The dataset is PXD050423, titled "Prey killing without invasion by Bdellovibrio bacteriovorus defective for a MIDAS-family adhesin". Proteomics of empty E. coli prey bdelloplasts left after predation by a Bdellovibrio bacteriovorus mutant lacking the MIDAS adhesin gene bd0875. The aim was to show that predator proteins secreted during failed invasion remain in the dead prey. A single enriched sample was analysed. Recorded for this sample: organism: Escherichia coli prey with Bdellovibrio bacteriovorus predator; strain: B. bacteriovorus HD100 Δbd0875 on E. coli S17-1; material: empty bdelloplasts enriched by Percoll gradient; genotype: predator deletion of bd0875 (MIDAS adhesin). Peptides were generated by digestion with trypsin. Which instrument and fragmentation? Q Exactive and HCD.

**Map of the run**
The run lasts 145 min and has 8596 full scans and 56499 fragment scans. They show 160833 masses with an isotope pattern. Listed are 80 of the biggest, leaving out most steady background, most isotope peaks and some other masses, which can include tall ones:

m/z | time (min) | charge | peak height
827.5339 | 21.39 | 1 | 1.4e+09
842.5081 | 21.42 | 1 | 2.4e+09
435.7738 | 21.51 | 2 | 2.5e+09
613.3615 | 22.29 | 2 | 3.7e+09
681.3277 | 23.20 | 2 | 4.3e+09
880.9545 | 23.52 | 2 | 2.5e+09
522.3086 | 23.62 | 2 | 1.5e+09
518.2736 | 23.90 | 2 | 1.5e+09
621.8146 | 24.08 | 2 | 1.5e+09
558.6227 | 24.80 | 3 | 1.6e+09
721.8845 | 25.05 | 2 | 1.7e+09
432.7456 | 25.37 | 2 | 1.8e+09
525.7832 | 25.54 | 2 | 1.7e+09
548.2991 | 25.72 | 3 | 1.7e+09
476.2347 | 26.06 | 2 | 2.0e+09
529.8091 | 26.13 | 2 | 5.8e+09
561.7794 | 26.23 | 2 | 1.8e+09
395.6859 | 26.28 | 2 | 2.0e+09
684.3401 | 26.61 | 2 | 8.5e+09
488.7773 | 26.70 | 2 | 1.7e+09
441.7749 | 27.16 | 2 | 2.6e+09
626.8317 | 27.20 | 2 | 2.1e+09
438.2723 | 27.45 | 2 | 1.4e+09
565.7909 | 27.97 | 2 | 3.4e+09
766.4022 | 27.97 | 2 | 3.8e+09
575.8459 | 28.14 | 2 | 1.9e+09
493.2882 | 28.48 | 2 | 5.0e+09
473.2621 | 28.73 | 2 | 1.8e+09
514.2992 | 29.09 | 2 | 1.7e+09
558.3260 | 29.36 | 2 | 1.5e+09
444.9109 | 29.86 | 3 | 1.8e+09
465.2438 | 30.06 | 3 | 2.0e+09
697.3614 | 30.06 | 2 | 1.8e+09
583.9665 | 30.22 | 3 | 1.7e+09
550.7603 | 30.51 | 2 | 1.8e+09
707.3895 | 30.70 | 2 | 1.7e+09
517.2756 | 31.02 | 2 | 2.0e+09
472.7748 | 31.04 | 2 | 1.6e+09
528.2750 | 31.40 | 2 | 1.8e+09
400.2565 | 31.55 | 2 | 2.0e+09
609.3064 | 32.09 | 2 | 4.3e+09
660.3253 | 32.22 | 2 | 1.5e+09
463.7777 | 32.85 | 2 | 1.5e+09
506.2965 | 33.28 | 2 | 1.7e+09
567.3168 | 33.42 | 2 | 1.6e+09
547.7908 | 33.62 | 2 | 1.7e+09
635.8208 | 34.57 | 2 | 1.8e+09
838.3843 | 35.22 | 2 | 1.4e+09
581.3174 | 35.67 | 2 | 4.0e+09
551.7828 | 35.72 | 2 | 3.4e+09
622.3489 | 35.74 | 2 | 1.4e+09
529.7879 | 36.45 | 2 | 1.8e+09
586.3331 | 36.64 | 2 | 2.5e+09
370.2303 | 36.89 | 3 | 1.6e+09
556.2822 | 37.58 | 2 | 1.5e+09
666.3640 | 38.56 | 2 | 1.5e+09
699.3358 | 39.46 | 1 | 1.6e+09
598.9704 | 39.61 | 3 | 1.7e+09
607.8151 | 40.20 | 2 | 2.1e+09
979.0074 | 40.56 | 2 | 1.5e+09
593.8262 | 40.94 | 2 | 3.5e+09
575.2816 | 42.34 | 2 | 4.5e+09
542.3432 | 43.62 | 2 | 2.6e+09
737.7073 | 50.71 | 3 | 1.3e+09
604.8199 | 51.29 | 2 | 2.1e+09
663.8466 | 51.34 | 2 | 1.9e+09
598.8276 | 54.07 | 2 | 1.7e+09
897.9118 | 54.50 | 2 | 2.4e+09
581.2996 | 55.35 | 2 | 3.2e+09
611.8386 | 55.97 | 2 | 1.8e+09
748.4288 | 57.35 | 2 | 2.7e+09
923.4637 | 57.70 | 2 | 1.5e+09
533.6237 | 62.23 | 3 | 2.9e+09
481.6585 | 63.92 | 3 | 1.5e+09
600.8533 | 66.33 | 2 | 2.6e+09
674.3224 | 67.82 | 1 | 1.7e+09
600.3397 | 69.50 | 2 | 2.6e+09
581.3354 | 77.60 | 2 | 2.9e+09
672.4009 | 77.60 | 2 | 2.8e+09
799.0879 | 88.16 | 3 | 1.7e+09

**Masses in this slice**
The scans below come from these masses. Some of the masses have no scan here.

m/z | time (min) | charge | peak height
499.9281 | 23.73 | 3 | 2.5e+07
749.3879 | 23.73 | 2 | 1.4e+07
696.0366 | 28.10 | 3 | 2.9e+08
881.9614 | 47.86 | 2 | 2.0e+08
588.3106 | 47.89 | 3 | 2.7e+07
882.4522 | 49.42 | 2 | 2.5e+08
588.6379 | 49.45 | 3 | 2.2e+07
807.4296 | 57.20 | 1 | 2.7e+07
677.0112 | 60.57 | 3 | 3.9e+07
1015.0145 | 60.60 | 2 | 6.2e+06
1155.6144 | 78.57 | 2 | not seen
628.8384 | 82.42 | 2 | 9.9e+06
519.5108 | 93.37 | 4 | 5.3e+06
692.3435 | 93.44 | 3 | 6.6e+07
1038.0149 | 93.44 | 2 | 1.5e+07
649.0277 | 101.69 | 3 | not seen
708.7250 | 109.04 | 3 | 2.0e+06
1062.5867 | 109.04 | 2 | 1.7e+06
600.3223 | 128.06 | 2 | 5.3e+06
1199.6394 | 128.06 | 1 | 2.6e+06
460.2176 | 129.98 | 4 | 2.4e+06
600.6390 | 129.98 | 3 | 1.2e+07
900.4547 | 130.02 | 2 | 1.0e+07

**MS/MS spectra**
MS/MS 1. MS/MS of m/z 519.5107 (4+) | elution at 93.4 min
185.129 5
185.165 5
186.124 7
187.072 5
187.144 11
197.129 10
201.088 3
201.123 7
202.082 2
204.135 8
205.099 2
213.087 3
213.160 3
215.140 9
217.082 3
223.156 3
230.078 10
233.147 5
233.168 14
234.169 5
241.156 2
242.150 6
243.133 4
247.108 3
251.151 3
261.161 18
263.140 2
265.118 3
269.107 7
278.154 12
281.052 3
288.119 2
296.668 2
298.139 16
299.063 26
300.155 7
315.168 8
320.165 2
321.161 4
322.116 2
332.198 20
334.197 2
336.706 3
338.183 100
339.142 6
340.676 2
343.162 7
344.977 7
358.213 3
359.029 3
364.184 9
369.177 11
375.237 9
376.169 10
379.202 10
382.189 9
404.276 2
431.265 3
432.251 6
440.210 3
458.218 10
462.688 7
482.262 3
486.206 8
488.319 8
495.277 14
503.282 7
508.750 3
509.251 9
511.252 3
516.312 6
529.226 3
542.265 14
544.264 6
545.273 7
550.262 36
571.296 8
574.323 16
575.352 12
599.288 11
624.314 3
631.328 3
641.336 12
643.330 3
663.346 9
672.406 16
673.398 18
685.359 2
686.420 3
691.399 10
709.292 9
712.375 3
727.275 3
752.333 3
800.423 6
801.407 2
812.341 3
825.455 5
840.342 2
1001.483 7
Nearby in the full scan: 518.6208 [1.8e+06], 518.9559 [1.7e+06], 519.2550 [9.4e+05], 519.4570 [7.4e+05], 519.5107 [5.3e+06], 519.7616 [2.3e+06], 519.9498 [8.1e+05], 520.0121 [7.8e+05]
Likeliest peptide: NDIEGLATLFSNHIPDYR
Probability correct: 90%
Peak annotations:
* 202.082 = a2
* 230.078 = b2
* 242.150 = internal GLA
* 300.155 = internal IEG
* 315.168 = a3
* 321.161 = y2-NH3
* 338.183 = y2
* 339.142 = internal SNH
* 343.162 = b3
* 529.226 = b5
* 550.262 = y4
* 631.328 = y10 2+
* 663.346 = y5
* 1001.483 = y8
Apparently also in the isolation window: FLAVPAEALVYTMK (3+, m/z 518.29): b2 261.161, y2 278.154, b3 332.198, y3 379.202, b4 431.265, y4 542.265, y5 641.336, y7 825.455

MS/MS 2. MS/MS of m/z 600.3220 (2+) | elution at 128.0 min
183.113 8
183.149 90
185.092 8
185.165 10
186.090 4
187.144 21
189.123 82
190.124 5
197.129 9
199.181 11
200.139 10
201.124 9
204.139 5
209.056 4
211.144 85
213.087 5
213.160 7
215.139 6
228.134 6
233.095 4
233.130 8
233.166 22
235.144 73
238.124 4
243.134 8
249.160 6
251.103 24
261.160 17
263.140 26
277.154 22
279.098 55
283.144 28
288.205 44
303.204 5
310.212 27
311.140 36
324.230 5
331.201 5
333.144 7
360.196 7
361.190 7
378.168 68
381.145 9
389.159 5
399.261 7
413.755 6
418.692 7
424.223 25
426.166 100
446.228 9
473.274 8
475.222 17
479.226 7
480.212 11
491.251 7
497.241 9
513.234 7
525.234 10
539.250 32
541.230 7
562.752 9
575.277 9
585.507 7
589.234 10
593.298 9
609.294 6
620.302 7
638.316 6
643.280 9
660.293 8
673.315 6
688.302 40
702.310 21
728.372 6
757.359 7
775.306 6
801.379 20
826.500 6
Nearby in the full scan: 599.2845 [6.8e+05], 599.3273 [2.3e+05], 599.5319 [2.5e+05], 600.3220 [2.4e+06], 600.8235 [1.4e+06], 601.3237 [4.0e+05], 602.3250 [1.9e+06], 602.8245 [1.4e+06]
Likeliest peptide: YVDYFLPIVA
Probability correct: 98%
Peak annotations:
* 189.123 = y2
* 235.144 = a2
* 263.140 = b2
* 310.212 = internal PIV
* 324.230 = internal LPI
* 378.168 = b3
* 399.261 = y4
* 424.223 = internal YFL
* 426.166 = internal DYF
* 513.234 = a4
* 525.234 = internal VDYF
* 539.250 = internal DYFL
* 541.230 = b4
* 688.302 = b5
* 801.379 = b6

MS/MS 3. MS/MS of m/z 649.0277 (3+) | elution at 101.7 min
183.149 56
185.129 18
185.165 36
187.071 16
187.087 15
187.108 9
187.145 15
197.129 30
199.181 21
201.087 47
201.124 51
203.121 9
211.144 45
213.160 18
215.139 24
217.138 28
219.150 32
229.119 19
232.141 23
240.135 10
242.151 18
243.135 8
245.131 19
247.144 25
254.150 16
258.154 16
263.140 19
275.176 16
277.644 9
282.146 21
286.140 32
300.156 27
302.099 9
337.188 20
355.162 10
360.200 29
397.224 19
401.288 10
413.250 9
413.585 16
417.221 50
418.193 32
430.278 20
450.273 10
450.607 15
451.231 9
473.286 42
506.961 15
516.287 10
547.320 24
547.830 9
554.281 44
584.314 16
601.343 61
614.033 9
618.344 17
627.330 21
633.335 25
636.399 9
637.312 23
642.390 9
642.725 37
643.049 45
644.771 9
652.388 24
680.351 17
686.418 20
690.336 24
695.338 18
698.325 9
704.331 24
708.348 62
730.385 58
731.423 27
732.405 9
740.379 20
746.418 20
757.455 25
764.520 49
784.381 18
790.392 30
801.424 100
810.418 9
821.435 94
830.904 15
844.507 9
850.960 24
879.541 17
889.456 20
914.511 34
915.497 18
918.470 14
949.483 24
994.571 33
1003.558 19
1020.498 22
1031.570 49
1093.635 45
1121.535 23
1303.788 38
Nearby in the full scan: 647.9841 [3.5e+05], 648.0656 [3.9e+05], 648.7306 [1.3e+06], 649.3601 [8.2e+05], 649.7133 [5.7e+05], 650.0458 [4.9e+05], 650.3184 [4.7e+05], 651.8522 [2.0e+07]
Likeliest peptide: AWLEHALPLIAEQLQGR
Probability correct: 99%
Peak annotations:
* 232.141 = y2
* 360.200 = y3
* 451.231 = internal LEHA
* 473.286 = y4
* 516.287 = b9 2+
* 584.314 = y5-NH3
* 601.343 = y5
* 637.312 = b5
* 680.351 = a6
* 690.336 = b6-H2O
* 708.348 = b6
* 730.385 = y6
* 801.424 = y7
* 821.435 = b7
* 914.511 = y8
* 1031.570 = b9

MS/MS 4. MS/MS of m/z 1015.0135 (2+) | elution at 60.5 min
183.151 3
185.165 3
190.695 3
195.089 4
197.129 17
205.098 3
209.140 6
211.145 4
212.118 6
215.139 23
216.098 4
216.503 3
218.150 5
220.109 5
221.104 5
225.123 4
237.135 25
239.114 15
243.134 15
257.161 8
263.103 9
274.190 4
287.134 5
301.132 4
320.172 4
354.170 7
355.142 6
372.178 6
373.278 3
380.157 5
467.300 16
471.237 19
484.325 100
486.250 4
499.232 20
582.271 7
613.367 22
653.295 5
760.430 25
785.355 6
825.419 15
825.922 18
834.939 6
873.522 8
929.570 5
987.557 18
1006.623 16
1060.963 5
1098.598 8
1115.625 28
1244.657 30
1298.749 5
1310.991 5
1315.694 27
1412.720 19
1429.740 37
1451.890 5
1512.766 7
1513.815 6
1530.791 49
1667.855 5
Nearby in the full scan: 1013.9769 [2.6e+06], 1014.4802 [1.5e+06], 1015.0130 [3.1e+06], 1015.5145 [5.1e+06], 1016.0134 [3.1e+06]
Likeliest peptide: FDVHTNAEQNLFEPIVR
Probability correct: 99%
Peak annotations:
* 183.151 = internal PI-CO
* 209.140 = internal VH-CO
* 211.145 = internal PI
* 216.098 = internal TN
* 221.104 = internal HT-H2O
* 237.135 = internal VH
* 239.114 = internal HT
* 257.161 = y2-NH3
* 263.103 = b2
* 274.190 = y2
* 287.134 = internal TNA
* 467.300 = y4-NH3
* 471.237 = a4
* 484.325 = y4
* 499.232 = b4
* 582.271 = b5-H2O
* 613.367 = y5
* 760.430 = y6
* 785.355 = b7
* 825.419 = y14-H2O 2+
* 825.922 = y14-NH3 2+
* 873.522 = y7
* 987.557 = y8
* 1098.598 = y9-NH3
* 1115.625 = y9
* 1244.657 = y10
* 1315.694 = y11
* 1412.720 = y12-NH3
* 1429.740 = y12
* 1512.766 = y13-H2O
* 1530.791 = y13
* 1667.855 = y14

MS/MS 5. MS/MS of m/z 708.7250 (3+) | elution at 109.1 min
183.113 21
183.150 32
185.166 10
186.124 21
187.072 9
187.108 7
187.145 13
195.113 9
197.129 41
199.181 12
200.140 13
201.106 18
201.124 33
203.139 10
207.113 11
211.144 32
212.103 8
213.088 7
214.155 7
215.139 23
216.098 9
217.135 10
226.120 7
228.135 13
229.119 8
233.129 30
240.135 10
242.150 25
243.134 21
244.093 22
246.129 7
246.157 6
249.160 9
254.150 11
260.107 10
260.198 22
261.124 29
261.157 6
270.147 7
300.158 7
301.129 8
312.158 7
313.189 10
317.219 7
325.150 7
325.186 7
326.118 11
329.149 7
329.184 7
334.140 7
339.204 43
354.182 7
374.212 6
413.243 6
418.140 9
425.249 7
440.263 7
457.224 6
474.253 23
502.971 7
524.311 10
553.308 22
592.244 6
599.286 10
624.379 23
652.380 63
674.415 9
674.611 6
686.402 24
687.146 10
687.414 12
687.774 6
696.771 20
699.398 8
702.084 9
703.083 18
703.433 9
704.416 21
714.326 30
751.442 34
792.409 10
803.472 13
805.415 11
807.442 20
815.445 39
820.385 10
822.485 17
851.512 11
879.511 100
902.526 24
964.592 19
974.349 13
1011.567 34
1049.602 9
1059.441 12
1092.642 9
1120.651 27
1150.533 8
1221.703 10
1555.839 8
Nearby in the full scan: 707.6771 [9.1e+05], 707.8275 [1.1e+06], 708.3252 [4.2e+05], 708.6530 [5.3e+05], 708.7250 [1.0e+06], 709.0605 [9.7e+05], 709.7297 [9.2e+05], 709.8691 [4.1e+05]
Likeliest peptide: REPLGVVAGIGAWNYPIQIA
Probability correct: 90%
Peak annotations:
* 203.139 = y2
* 228.135 = internal VAG
* 240.135 = b4-NH3 2+
* 242.150 = internal AGI
* 313.189 = y3-H2O
* 339.204 = internal PIQ
* 440.263 = b9 2+
* 524.311 = y5-NH3
* 553.308 = b5
* 652.380 = b6
* 751.442 = b7
* 792.409 = b15 2+
* 822.485 = b8
* 851.512 = a9
* 879.511 = b9
* 1049.602 = b11
* 1120.651 = b12

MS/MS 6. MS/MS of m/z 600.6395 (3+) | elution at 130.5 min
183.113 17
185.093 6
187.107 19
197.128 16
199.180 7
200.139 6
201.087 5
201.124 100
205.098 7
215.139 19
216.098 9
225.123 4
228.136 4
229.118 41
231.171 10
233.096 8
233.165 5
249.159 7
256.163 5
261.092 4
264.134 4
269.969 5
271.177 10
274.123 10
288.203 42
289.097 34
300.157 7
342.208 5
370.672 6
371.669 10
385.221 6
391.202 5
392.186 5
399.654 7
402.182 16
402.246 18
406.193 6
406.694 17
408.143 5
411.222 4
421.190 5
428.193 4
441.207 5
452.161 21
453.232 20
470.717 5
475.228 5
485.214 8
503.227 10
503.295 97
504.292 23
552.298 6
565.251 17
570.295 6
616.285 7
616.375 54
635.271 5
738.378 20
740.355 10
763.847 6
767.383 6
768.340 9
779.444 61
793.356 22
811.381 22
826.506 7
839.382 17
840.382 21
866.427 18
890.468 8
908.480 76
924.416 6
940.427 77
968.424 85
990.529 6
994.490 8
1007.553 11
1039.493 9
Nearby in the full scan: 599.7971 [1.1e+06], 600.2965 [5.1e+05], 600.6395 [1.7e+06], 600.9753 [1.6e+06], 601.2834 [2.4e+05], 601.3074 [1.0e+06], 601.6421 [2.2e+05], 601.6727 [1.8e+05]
Likeliest peptide: DILC[Carbamidomethyl]QYVEYITNIR
Probability correct: 99%
Peak annotations:
* 197.128 = internal IT-H2O
* 200.139 = internal NI-CO
* 201.124 = a2
* 215.139 = internal IT
* 216.098 = internal TN
* 228.136 = internal NI
* 229.118 = b2
* 271.177 = y2-NH3
* 274.123 = internal LC[Carbamidomethyl]
* 288.203 = y2
* 289.097 = internal C[Carbamidomethyl]Q
* 342.208 = b3
* 385.221 = y3-NH3
* 402.182 = internal LC[Carbamidomethyl]Q
* 402.246 = y3
* 452.161 = internal C[Carbamidomethyl]QY
* 503.295 = y4
* 616.375 = y5
* 779.444 = y6
* 793.356 = b6
* 890.468 = y7-H2O
* 908.480 = y7
* 990.529 = y8-NH3
* 1007.553 = y8

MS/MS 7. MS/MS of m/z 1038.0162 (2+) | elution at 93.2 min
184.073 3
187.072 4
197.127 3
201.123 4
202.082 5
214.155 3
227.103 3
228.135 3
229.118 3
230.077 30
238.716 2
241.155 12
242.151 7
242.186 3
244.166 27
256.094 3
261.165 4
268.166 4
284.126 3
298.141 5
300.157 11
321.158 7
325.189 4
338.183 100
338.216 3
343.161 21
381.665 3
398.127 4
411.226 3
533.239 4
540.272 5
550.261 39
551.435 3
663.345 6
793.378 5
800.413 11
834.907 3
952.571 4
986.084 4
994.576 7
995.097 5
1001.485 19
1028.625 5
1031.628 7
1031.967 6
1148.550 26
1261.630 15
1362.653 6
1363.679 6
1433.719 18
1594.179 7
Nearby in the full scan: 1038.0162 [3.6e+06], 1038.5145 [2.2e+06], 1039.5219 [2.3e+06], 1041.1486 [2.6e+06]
The same neutral mass as scan 1, in a different charge state and at about the same time. The peaks in common include scan 1's b2, b3, y2, y4, y5 and y8.
Likeliest peptide: NDIEGLATLFSNHIPDYR
Probability correct: 99%
Peak annotations:
* 187.072 = internal EG
* 201.123 = internal DI-CO
* 202.082 = a2
* 229.118 = internal DI
* 230.077 = b2
* 242.151 = internal GLA
* 300.157 = internal IEG
* 321.158 = y2-NH3
* 338.183 = y2
* 343.161 = b3
* 533.239 = y4-NH3
* 550.261 = y4
* 663.345 = y5
* 800.413 = y6
* 1001.485 = y8
* 1148.550 = y9
* 1261.630 = y10
* 1433.719 = y12

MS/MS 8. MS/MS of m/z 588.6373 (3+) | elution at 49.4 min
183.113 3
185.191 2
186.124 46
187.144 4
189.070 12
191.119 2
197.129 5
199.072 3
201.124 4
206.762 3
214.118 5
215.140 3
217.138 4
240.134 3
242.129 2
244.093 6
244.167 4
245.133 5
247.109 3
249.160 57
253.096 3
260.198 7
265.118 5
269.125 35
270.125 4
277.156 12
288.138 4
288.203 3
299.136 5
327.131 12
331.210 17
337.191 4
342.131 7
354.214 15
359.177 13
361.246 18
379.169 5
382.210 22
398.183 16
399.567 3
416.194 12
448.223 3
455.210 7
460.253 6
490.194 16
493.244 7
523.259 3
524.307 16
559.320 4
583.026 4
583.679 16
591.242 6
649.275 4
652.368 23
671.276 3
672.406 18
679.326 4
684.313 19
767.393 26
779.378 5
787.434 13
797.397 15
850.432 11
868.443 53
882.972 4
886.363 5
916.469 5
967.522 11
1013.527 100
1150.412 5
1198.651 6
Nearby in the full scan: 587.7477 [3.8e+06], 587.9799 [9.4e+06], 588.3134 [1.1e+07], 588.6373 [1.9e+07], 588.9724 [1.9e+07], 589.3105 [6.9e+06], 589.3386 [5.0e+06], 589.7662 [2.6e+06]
Likeliest peptide: WTQPGNIVTN[Deamidated]GAYTLK
Probability correct: 99%
Peak annotations:
* 244.093 = internal N[Deamidated]GA
* 260.198 = y2
* 269.125 = internal PGN
* 270.125 = b2-H2O
* 288.138 = b2
* 361.246 = y3
* 382.210 = internal PGNI
* 398.183 = b3-H2O
* 416.194 = b3
* 524.307 = y4
* 652.368 = y6
* 684.313 = b6
* 767.393 = y7
* 797.397 = b7
* 850.432 = y8-H2O
* 868.443 = y8
* 967.522 = y9

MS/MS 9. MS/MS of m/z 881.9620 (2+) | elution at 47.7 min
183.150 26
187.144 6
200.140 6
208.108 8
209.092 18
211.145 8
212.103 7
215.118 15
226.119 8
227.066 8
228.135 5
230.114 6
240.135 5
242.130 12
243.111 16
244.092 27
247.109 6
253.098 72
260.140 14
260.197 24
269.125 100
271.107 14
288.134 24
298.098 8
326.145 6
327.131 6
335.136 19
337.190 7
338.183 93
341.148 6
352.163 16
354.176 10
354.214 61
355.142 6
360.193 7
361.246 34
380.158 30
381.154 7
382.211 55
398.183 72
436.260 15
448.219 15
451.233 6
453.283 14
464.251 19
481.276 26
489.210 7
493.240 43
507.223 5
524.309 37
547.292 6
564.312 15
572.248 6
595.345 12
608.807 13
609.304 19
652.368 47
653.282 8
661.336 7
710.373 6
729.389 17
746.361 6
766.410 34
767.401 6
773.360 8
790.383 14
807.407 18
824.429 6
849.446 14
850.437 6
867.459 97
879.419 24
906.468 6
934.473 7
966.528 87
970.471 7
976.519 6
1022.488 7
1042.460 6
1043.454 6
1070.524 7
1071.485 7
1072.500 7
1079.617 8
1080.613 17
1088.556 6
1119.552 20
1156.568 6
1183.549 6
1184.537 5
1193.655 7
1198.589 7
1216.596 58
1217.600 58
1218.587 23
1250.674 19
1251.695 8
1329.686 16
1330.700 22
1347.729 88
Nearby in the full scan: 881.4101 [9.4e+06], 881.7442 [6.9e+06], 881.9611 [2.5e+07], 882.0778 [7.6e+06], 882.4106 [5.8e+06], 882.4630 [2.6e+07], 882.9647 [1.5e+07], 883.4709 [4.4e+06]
Relative to scan 8, this peptide measures about 0.98 Da lighter. The peaks in common include scan 8's b2, y2, y3, y4 and y6. Shifted by that mass: scan 8's y7 to 766.410, y8 to 867.459, y9 to 966.528.
Likeliest peptide: WTQPGNIVTNGAYTLK
Probability correct: 99%
Peak annotations:
* 243.111 = internal NGA
* 260.140 = a2
* 260.197 = y2
* 269.125 = internal PGN
* 288.134 = b2
* 361.246 = y3
* 382.211 = internal PGNI
* 398.183 = b3-H2O
* 481.276 = internal PGNIV
* 524.309 = y4
* 595.345 = y5
* 652.368 = y6
* 729.389 = y14-H2O 2+
* 766.410 = y7
* 849.446 = y8-H2O
* 850.437 = y8-NH3
* 867.459 = y8
* 966.528 = y9
* 1079.617 = y10
* 1193.655 = y11
* 1250.674 = y12
* 1330.700 = y13-NH3
* 1347.729 = y13

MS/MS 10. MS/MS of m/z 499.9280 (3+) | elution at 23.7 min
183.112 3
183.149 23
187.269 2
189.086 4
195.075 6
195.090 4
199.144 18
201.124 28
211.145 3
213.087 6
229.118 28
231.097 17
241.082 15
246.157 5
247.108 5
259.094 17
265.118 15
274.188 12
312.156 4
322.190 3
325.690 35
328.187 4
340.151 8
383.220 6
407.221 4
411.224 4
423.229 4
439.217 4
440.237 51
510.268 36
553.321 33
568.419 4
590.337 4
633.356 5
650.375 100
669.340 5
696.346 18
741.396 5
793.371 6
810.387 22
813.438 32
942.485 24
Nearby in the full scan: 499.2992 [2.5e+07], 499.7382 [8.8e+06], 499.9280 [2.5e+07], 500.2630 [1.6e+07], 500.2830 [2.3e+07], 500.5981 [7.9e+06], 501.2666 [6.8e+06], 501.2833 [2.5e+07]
Likeliest peptide: EEVVVEYPIGHAR
Probability correct: 99%
Peak annotations:
* 183.149 = internal PI-CO
* 199.144 = internal VV
* 201.124 = internal EV-CO
* 211.145 = internal PI
* 229.118 = internal EV
* 231.097 = a2
* 241.082 = b2-H2O
* 246.157 = y2
* 259.094 = b2
* 325.690 = y6 2+
* 328.187 = internal EVV
* 340.151 = b3-H2O
* 383.220 = y3
* 407.221 = y7 2+
* 439.217 = b4-H2O
* 440.237 = y4
* 553.321 = y5
* 633.356 = y6-NH3
* 650.375 = y6
* 813.438 = y7
* 942.485 = y8

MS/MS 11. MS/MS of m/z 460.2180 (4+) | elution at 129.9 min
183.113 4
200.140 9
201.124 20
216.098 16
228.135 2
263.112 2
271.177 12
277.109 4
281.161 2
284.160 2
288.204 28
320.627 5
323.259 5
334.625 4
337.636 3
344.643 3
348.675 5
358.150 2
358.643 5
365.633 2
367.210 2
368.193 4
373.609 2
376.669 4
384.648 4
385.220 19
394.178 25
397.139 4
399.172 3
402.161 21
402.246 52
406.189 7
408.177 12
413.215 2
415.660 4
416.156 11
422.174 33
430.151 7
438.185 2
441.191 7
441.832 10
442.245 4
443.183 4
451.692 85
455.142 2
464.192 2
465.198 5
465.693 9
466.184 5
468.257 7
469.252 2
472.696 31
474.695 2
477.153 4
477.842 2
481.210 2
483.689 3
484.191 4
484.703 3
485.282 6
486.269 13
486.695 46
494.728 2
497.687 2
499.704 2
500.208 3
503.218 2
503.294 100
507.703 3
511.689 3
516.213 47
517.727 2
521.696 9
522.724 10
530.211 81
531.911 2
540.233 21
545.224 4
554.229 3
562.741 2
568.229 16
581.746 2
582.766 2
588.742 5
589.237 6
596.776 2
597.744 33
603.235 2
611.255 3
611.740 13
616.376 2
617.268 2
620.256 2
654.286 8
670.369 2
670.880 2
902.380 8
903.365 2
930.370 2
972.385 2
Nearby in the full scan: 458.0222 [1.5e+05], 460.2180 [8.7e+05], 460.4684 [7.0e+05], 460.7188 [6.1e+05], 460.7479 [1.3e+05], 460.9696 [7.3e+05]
Likeliest peptide: DILC[Carbamidomethyl]QYVEYITNIR with a potassium ion in place of a proton (+37.956 Da) (unlocalised)
Probability correct: 40%
Runners-up: another sequence or form, 60%
Peak annotations:
* 271.177 = y2-NH3
* 288.204 = y2
* 385.220 = y3-NH3
* 402.246 = y3
* 485.282 = y4-H2O
* 486.269 = y4-NH3
* 503.294 = y4
* 616.376 = y5

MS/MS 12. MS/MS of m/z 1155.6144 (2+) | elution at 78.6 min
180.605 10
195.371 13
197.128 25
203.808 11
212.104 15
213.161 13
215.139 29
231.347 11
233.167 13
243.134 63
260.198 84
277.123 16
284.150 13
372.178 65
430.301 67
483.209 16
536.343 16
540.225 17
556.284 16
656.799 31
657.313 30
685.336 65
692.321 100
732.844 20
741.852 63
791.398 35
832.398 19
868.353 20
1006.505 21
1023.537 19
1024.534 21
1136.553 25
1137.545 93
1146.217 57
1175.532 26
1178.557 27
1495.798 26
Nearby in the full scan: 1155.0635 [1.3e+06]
Likeliest peptide: IFTGHEFLDDHAVVIADGLIK
Probability correct: 98%
Peak annotations:
* 213.161 = internal VI
* 233.167 = a2
* 260.198 = y2
* 430.301 = y4
* 556.284 = b5
* 656.799 = b11 2+
* 685.336 = b6
* 692.321 = b12 2+
* 732.844 = b13-H2O 2+
* 741.852 = b13 2+
* 791.398 = b14 2+
* 832.398 = b7
* 1175.532 = b10

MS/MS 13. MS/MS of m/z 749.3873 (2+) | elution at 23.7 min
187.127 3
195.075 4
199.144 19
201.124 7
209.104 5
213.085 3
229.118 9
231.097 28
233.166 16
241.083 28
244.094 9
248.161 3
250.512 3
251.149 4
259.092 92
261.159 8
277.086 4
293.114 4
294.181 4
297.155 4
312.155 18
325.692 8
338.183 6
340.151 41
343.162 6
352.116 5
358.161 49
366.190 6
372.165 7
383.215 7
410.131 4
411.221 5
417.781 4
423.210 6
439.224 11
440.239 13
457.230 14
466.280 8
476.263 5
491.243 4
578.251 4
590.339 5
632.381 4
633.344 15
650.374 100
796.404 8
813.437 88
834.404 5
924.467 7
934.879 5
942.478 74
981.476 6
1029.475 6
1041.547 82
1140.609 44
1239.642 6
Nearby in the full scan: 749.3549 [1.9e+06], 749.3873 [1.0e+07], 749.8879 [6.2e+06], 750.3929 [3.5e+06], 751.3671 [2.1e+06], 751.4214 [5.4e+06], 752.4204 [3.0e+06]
Same neutral mass as scan 10, in a different charge state and at about the same time. Shared peaks include scan 10's b2, y3, y4, y6, y6 2+, y7 and y8.
Likeliest peptide: EEVVVEYPIGHAR
Probability correct: 99%
Peak annotations:
* 199.144 = internal VV
* 201.124 = internal EV-CO
* 209.104 = internal HA
* 229.118 = internal EV
* 231.097 = a2
* 241.083 = b2-H2O
* 259.092 = b2
* 293.114 = internal EY
* 325.692 = y6 2+
* 340.151 = b3-H2O
* 358.161 = b3
* 366.190 = y3-NH3
* 383.215 = y3
* 423.210 = y4-NH3
* 439.224 = b4-H2O
* 440.239 = y4
* 457.230 = b4
* 476.263 = internal PIGHA
* 633.344 = y6-NH3
* 650.374 = y6
* 796.404 = y7-NH3
* 813.437 = y7
* 924.467 = y8-H2O
* 942.478 = y8
* 1041.547 = y9
* 1140.609 = y10

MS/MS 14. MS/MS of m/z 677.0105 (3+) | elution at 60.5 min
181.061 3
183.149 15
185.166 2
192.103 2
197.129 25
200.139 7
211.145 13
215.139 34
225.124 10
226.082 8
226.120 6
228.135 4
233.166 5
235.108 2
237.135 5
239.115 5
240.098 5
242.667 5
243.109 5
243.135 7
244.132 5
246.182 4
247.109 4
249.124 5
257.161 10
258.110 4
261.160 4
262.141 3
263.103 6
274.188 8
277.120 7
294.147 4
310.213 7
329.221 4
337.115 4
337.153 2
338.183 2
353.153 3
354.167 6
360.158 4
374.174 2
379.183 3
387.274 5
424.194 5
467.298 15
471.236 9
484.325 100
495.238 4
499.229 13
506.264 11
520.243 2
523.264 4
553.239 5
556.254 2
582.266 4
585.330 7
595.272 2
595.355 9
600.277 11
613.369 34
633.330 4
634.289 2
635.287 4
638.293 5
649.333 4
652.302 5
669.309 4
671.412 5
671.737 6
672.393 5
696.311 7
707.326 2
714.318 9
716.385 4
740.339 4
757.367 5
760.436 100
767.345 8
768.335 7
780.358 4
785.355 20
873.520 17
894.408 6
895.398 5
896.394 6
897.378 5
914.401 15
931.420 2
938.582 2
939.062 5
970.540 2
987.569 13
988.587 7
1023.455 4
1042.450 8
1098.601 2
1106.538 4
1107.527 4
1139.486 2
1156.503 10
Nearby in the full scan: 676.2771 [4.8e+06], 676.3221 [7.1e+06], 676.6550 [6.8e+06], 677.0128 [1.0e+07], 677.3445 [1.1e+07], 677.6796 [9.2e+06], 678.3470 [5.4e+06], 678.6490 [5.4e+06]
The same neutral mass as scan 4, at another charge and at about the same time. Shared peaks include that scan's b4, b7, y2, y4, y5, y6, y7 and y8.
Likeliest peptide: FDVHTNAEQNLFEPIVR
Probability correct: 99%
Peak annotations:
* 183.149 = internal PI-CO
* 200.139 = internal NL-CO
* 211.145 = internal PI
* 228.135 = internal NL
* 233.166 = internal LF-CO
* 235.108 = a2
* 237.135 = internal VH
* 239.115 = internal HT
* 240.098 = internal EQ-H2O
* 242.667 = y4 2+
* 243.109 = internal QN
* 249.124 = internal FE-CO
* 257.161 = y2-NH3
* 258.110 = internal EQ
* 261.160 = internal LF
* 263.103 = b2
* 274.188 = y2
* 277.120 = internal FE
* 310.213 = internal PIV
* 338.183 = internal VHT
* 374.174 = internal FEP
* 387.274 = y3
* 424.194 = internal HTNA
* 467.298 = y4-NH3
* 471.236 = a4
* 484.325 = y4
* 499.229 = b4
* 582.266 = b5-H2O
* 595.355 = y5-H2O
* 600.277 = b5
* 613.369 = y5
* 696.311 = b6-H2O
* 714.318 = b6
* 757.367 = a7
* 760.436 = y6
* 767.345 = b7-H2O
* 768.335 = b7-NH3
* 785.355 = b7
* 873.520 = y7
* 896.394 = b8-H2O
* 897.378 = b8-NH3
* 914.401 = b8
* 970.540 = y8-NH3
* 987.569 = y8
* 1042.450 = b9
* 1098.601 = y9-NH3
* 1139.486 = b10-NH3
* 1156.503 = b10

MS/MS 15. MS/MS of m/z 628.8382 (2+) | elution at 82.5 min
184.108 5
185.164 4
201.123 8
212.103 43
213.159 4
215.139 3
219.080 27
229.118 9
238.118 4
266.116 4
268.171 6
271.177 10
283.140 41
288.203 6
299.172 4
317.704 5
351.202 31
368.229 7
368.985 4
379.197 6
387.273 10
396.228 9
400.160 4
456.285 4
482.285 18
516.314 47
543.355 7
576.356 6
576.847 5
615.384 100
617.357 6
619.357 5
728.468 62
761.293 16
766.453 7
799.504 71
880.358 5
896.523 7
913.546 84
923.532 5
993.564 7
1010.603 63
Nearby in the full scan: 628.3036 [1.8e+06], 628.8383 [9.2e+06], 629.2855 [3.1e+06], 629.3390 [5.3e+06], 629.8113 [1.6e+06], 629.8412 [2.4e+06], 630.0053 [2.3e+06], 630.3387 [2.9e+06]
Likeliest peptide: DMPNALVEVLR
Probability correct: 99%
Peak annotations:
* 184.108 = internal PN-CO
* 185.164 = internal LV-CO
* 201.123 = internal VE-CO
* 212.103 = internal PN
* 213.159 = internal LV
* 219.080 = a2
* 229.118 = internal VE
* 271.177 = y2-NH3
* 283.140 = internal PNA
* 288.203 = y2
* 299.172 = internal NAL
* 387.273 = y3
* 396.228 = internal PNAL
* 516.314 = y4
* 615.384 = y5
* 728.468 = y6
* 799.504 = y7
* 896.523 = y8-NH3
* 913.546 = y8
* 1010.603 = y9

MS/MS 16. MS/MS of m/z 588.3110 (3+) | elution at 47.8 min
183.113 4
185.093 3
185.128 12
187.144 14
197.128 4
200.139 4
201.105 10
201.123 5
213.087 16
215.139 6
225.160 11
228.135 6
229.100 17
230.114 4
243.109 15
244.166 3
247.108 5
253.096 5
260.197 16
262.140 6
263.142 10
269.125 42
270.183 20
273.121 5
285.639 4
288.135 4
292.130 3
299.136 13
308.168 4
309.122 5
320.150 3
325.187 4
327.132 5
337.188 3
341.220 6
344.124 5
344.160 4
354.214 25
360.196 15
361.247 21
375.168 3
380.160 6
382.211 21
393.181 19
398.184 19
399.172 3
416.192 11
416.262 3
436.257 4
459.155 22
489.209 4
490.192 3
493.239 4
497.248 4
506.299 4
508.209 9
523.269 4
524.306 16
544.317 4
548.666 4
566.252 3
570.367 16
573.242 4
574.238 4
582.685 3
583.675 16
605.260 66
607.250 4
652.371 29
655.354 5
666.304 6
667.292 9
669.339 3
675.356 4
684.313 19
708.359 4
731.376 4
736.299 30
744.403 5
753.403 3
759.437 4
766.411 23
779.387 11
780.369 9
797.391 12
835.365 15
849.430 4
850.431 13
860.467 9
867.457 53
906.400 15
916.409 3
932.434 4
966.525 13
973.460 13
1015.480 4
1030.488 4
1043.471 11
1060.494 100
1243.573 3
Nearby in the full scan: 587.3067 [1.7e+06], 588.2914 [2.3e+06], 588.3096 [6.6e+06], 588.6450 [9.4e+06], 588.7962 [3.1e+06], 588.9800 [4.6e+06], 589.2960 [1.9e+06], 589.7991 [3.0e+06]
Same neutral mass as scan 9, at another charge and at about the same time. The peaks in common include that scan's b2, y2, y3, y4, y6, y7, y8 and y9.
Likeliest peptide: WTQPGNIVTNGAYTLK
Probability correct: 99%
Peak annotations:
* 243.109 = internal NGA
* 260.197 = y2
* 269.125 = internal PGN
* 273.121 = internal TNG
* 288.135 = b2
* 292.130 = internal GAY
* 361.247 = y3
* 382.211 = internal PGNI
* 398.184 = b3-H2O
* 399.172 = b3-NH3
* 416.192 = b3
* 506.299 = y4-H2O
* 524.306 = y4
* 652.371 = y6
* 666.304 = b6-H2O
* 667.292 = b6-NH3
* 684.313 = b6
* 766.411 = y7
* 779.387 = b7-H2O
* 780.369 = b7-NH3
* 797.391 = b7
* 850.431 = y8-NH3
* 867.457 = y8
* 966.525 = y9

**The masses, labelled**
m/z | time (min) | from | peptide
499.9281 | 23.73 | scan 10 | EEVVVEYPIGHAR
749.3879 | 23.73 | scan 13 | EEVVVEYPIGHAR
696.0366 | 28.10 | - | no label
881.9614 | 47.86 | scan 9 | WTQPGNIVTNGAYTLK
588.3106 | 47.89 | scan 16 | WTQPGNIVTNGAYTLK
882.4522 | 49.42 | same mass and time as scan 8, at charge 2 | WTQPGNIVTN[Deamidated]GAYTLK
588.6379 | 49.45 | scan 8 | WTQPGNIVTN[Deamidated]GAYTLK
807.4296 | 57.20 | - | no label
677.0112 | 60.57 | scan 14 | FDVHTNAEQNLFEPIVR
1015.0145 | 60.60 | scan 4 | FDVHTNAEQNLFEPIVR
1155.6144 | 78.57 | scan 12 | IFTGHEFLDDHAVVIADGLIK
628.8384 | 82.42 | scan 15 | DMPNALVEVLR
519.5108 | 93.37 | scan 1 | NDIEGLATLFSNHIPDYR
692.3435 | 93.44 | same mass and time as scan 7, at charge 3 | NDIEGLATLFSNHIPDYR
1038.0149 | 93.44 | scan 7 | NDIEGLATLFSNHIPDYR
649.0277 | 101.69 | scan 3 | AWLEHALPLIAEQLQGR
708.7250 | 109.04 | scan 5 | REPLGVVAGIGAWNYPIQIA
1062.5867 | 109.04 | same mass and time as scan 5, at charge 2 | REPLGVVAGIGAWNYPIQIA
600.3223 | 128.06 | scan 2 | YVDYFLPIVA
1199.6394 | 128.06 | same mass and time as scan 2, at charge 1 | YVDYFLPIVA
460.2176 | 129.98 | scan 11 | DILC[Carbamidomethyl]QYVEYITNIR with a potassium ion in place of a proton (+37.956 Da); the site is not settled (only a guess)
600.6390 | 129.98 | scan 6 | DILC[Carbamidomethyl]QYVEYITNIR
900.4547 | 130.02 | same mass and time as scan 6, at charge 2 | DILC[Carbamidomethyl]QYVEYITNIR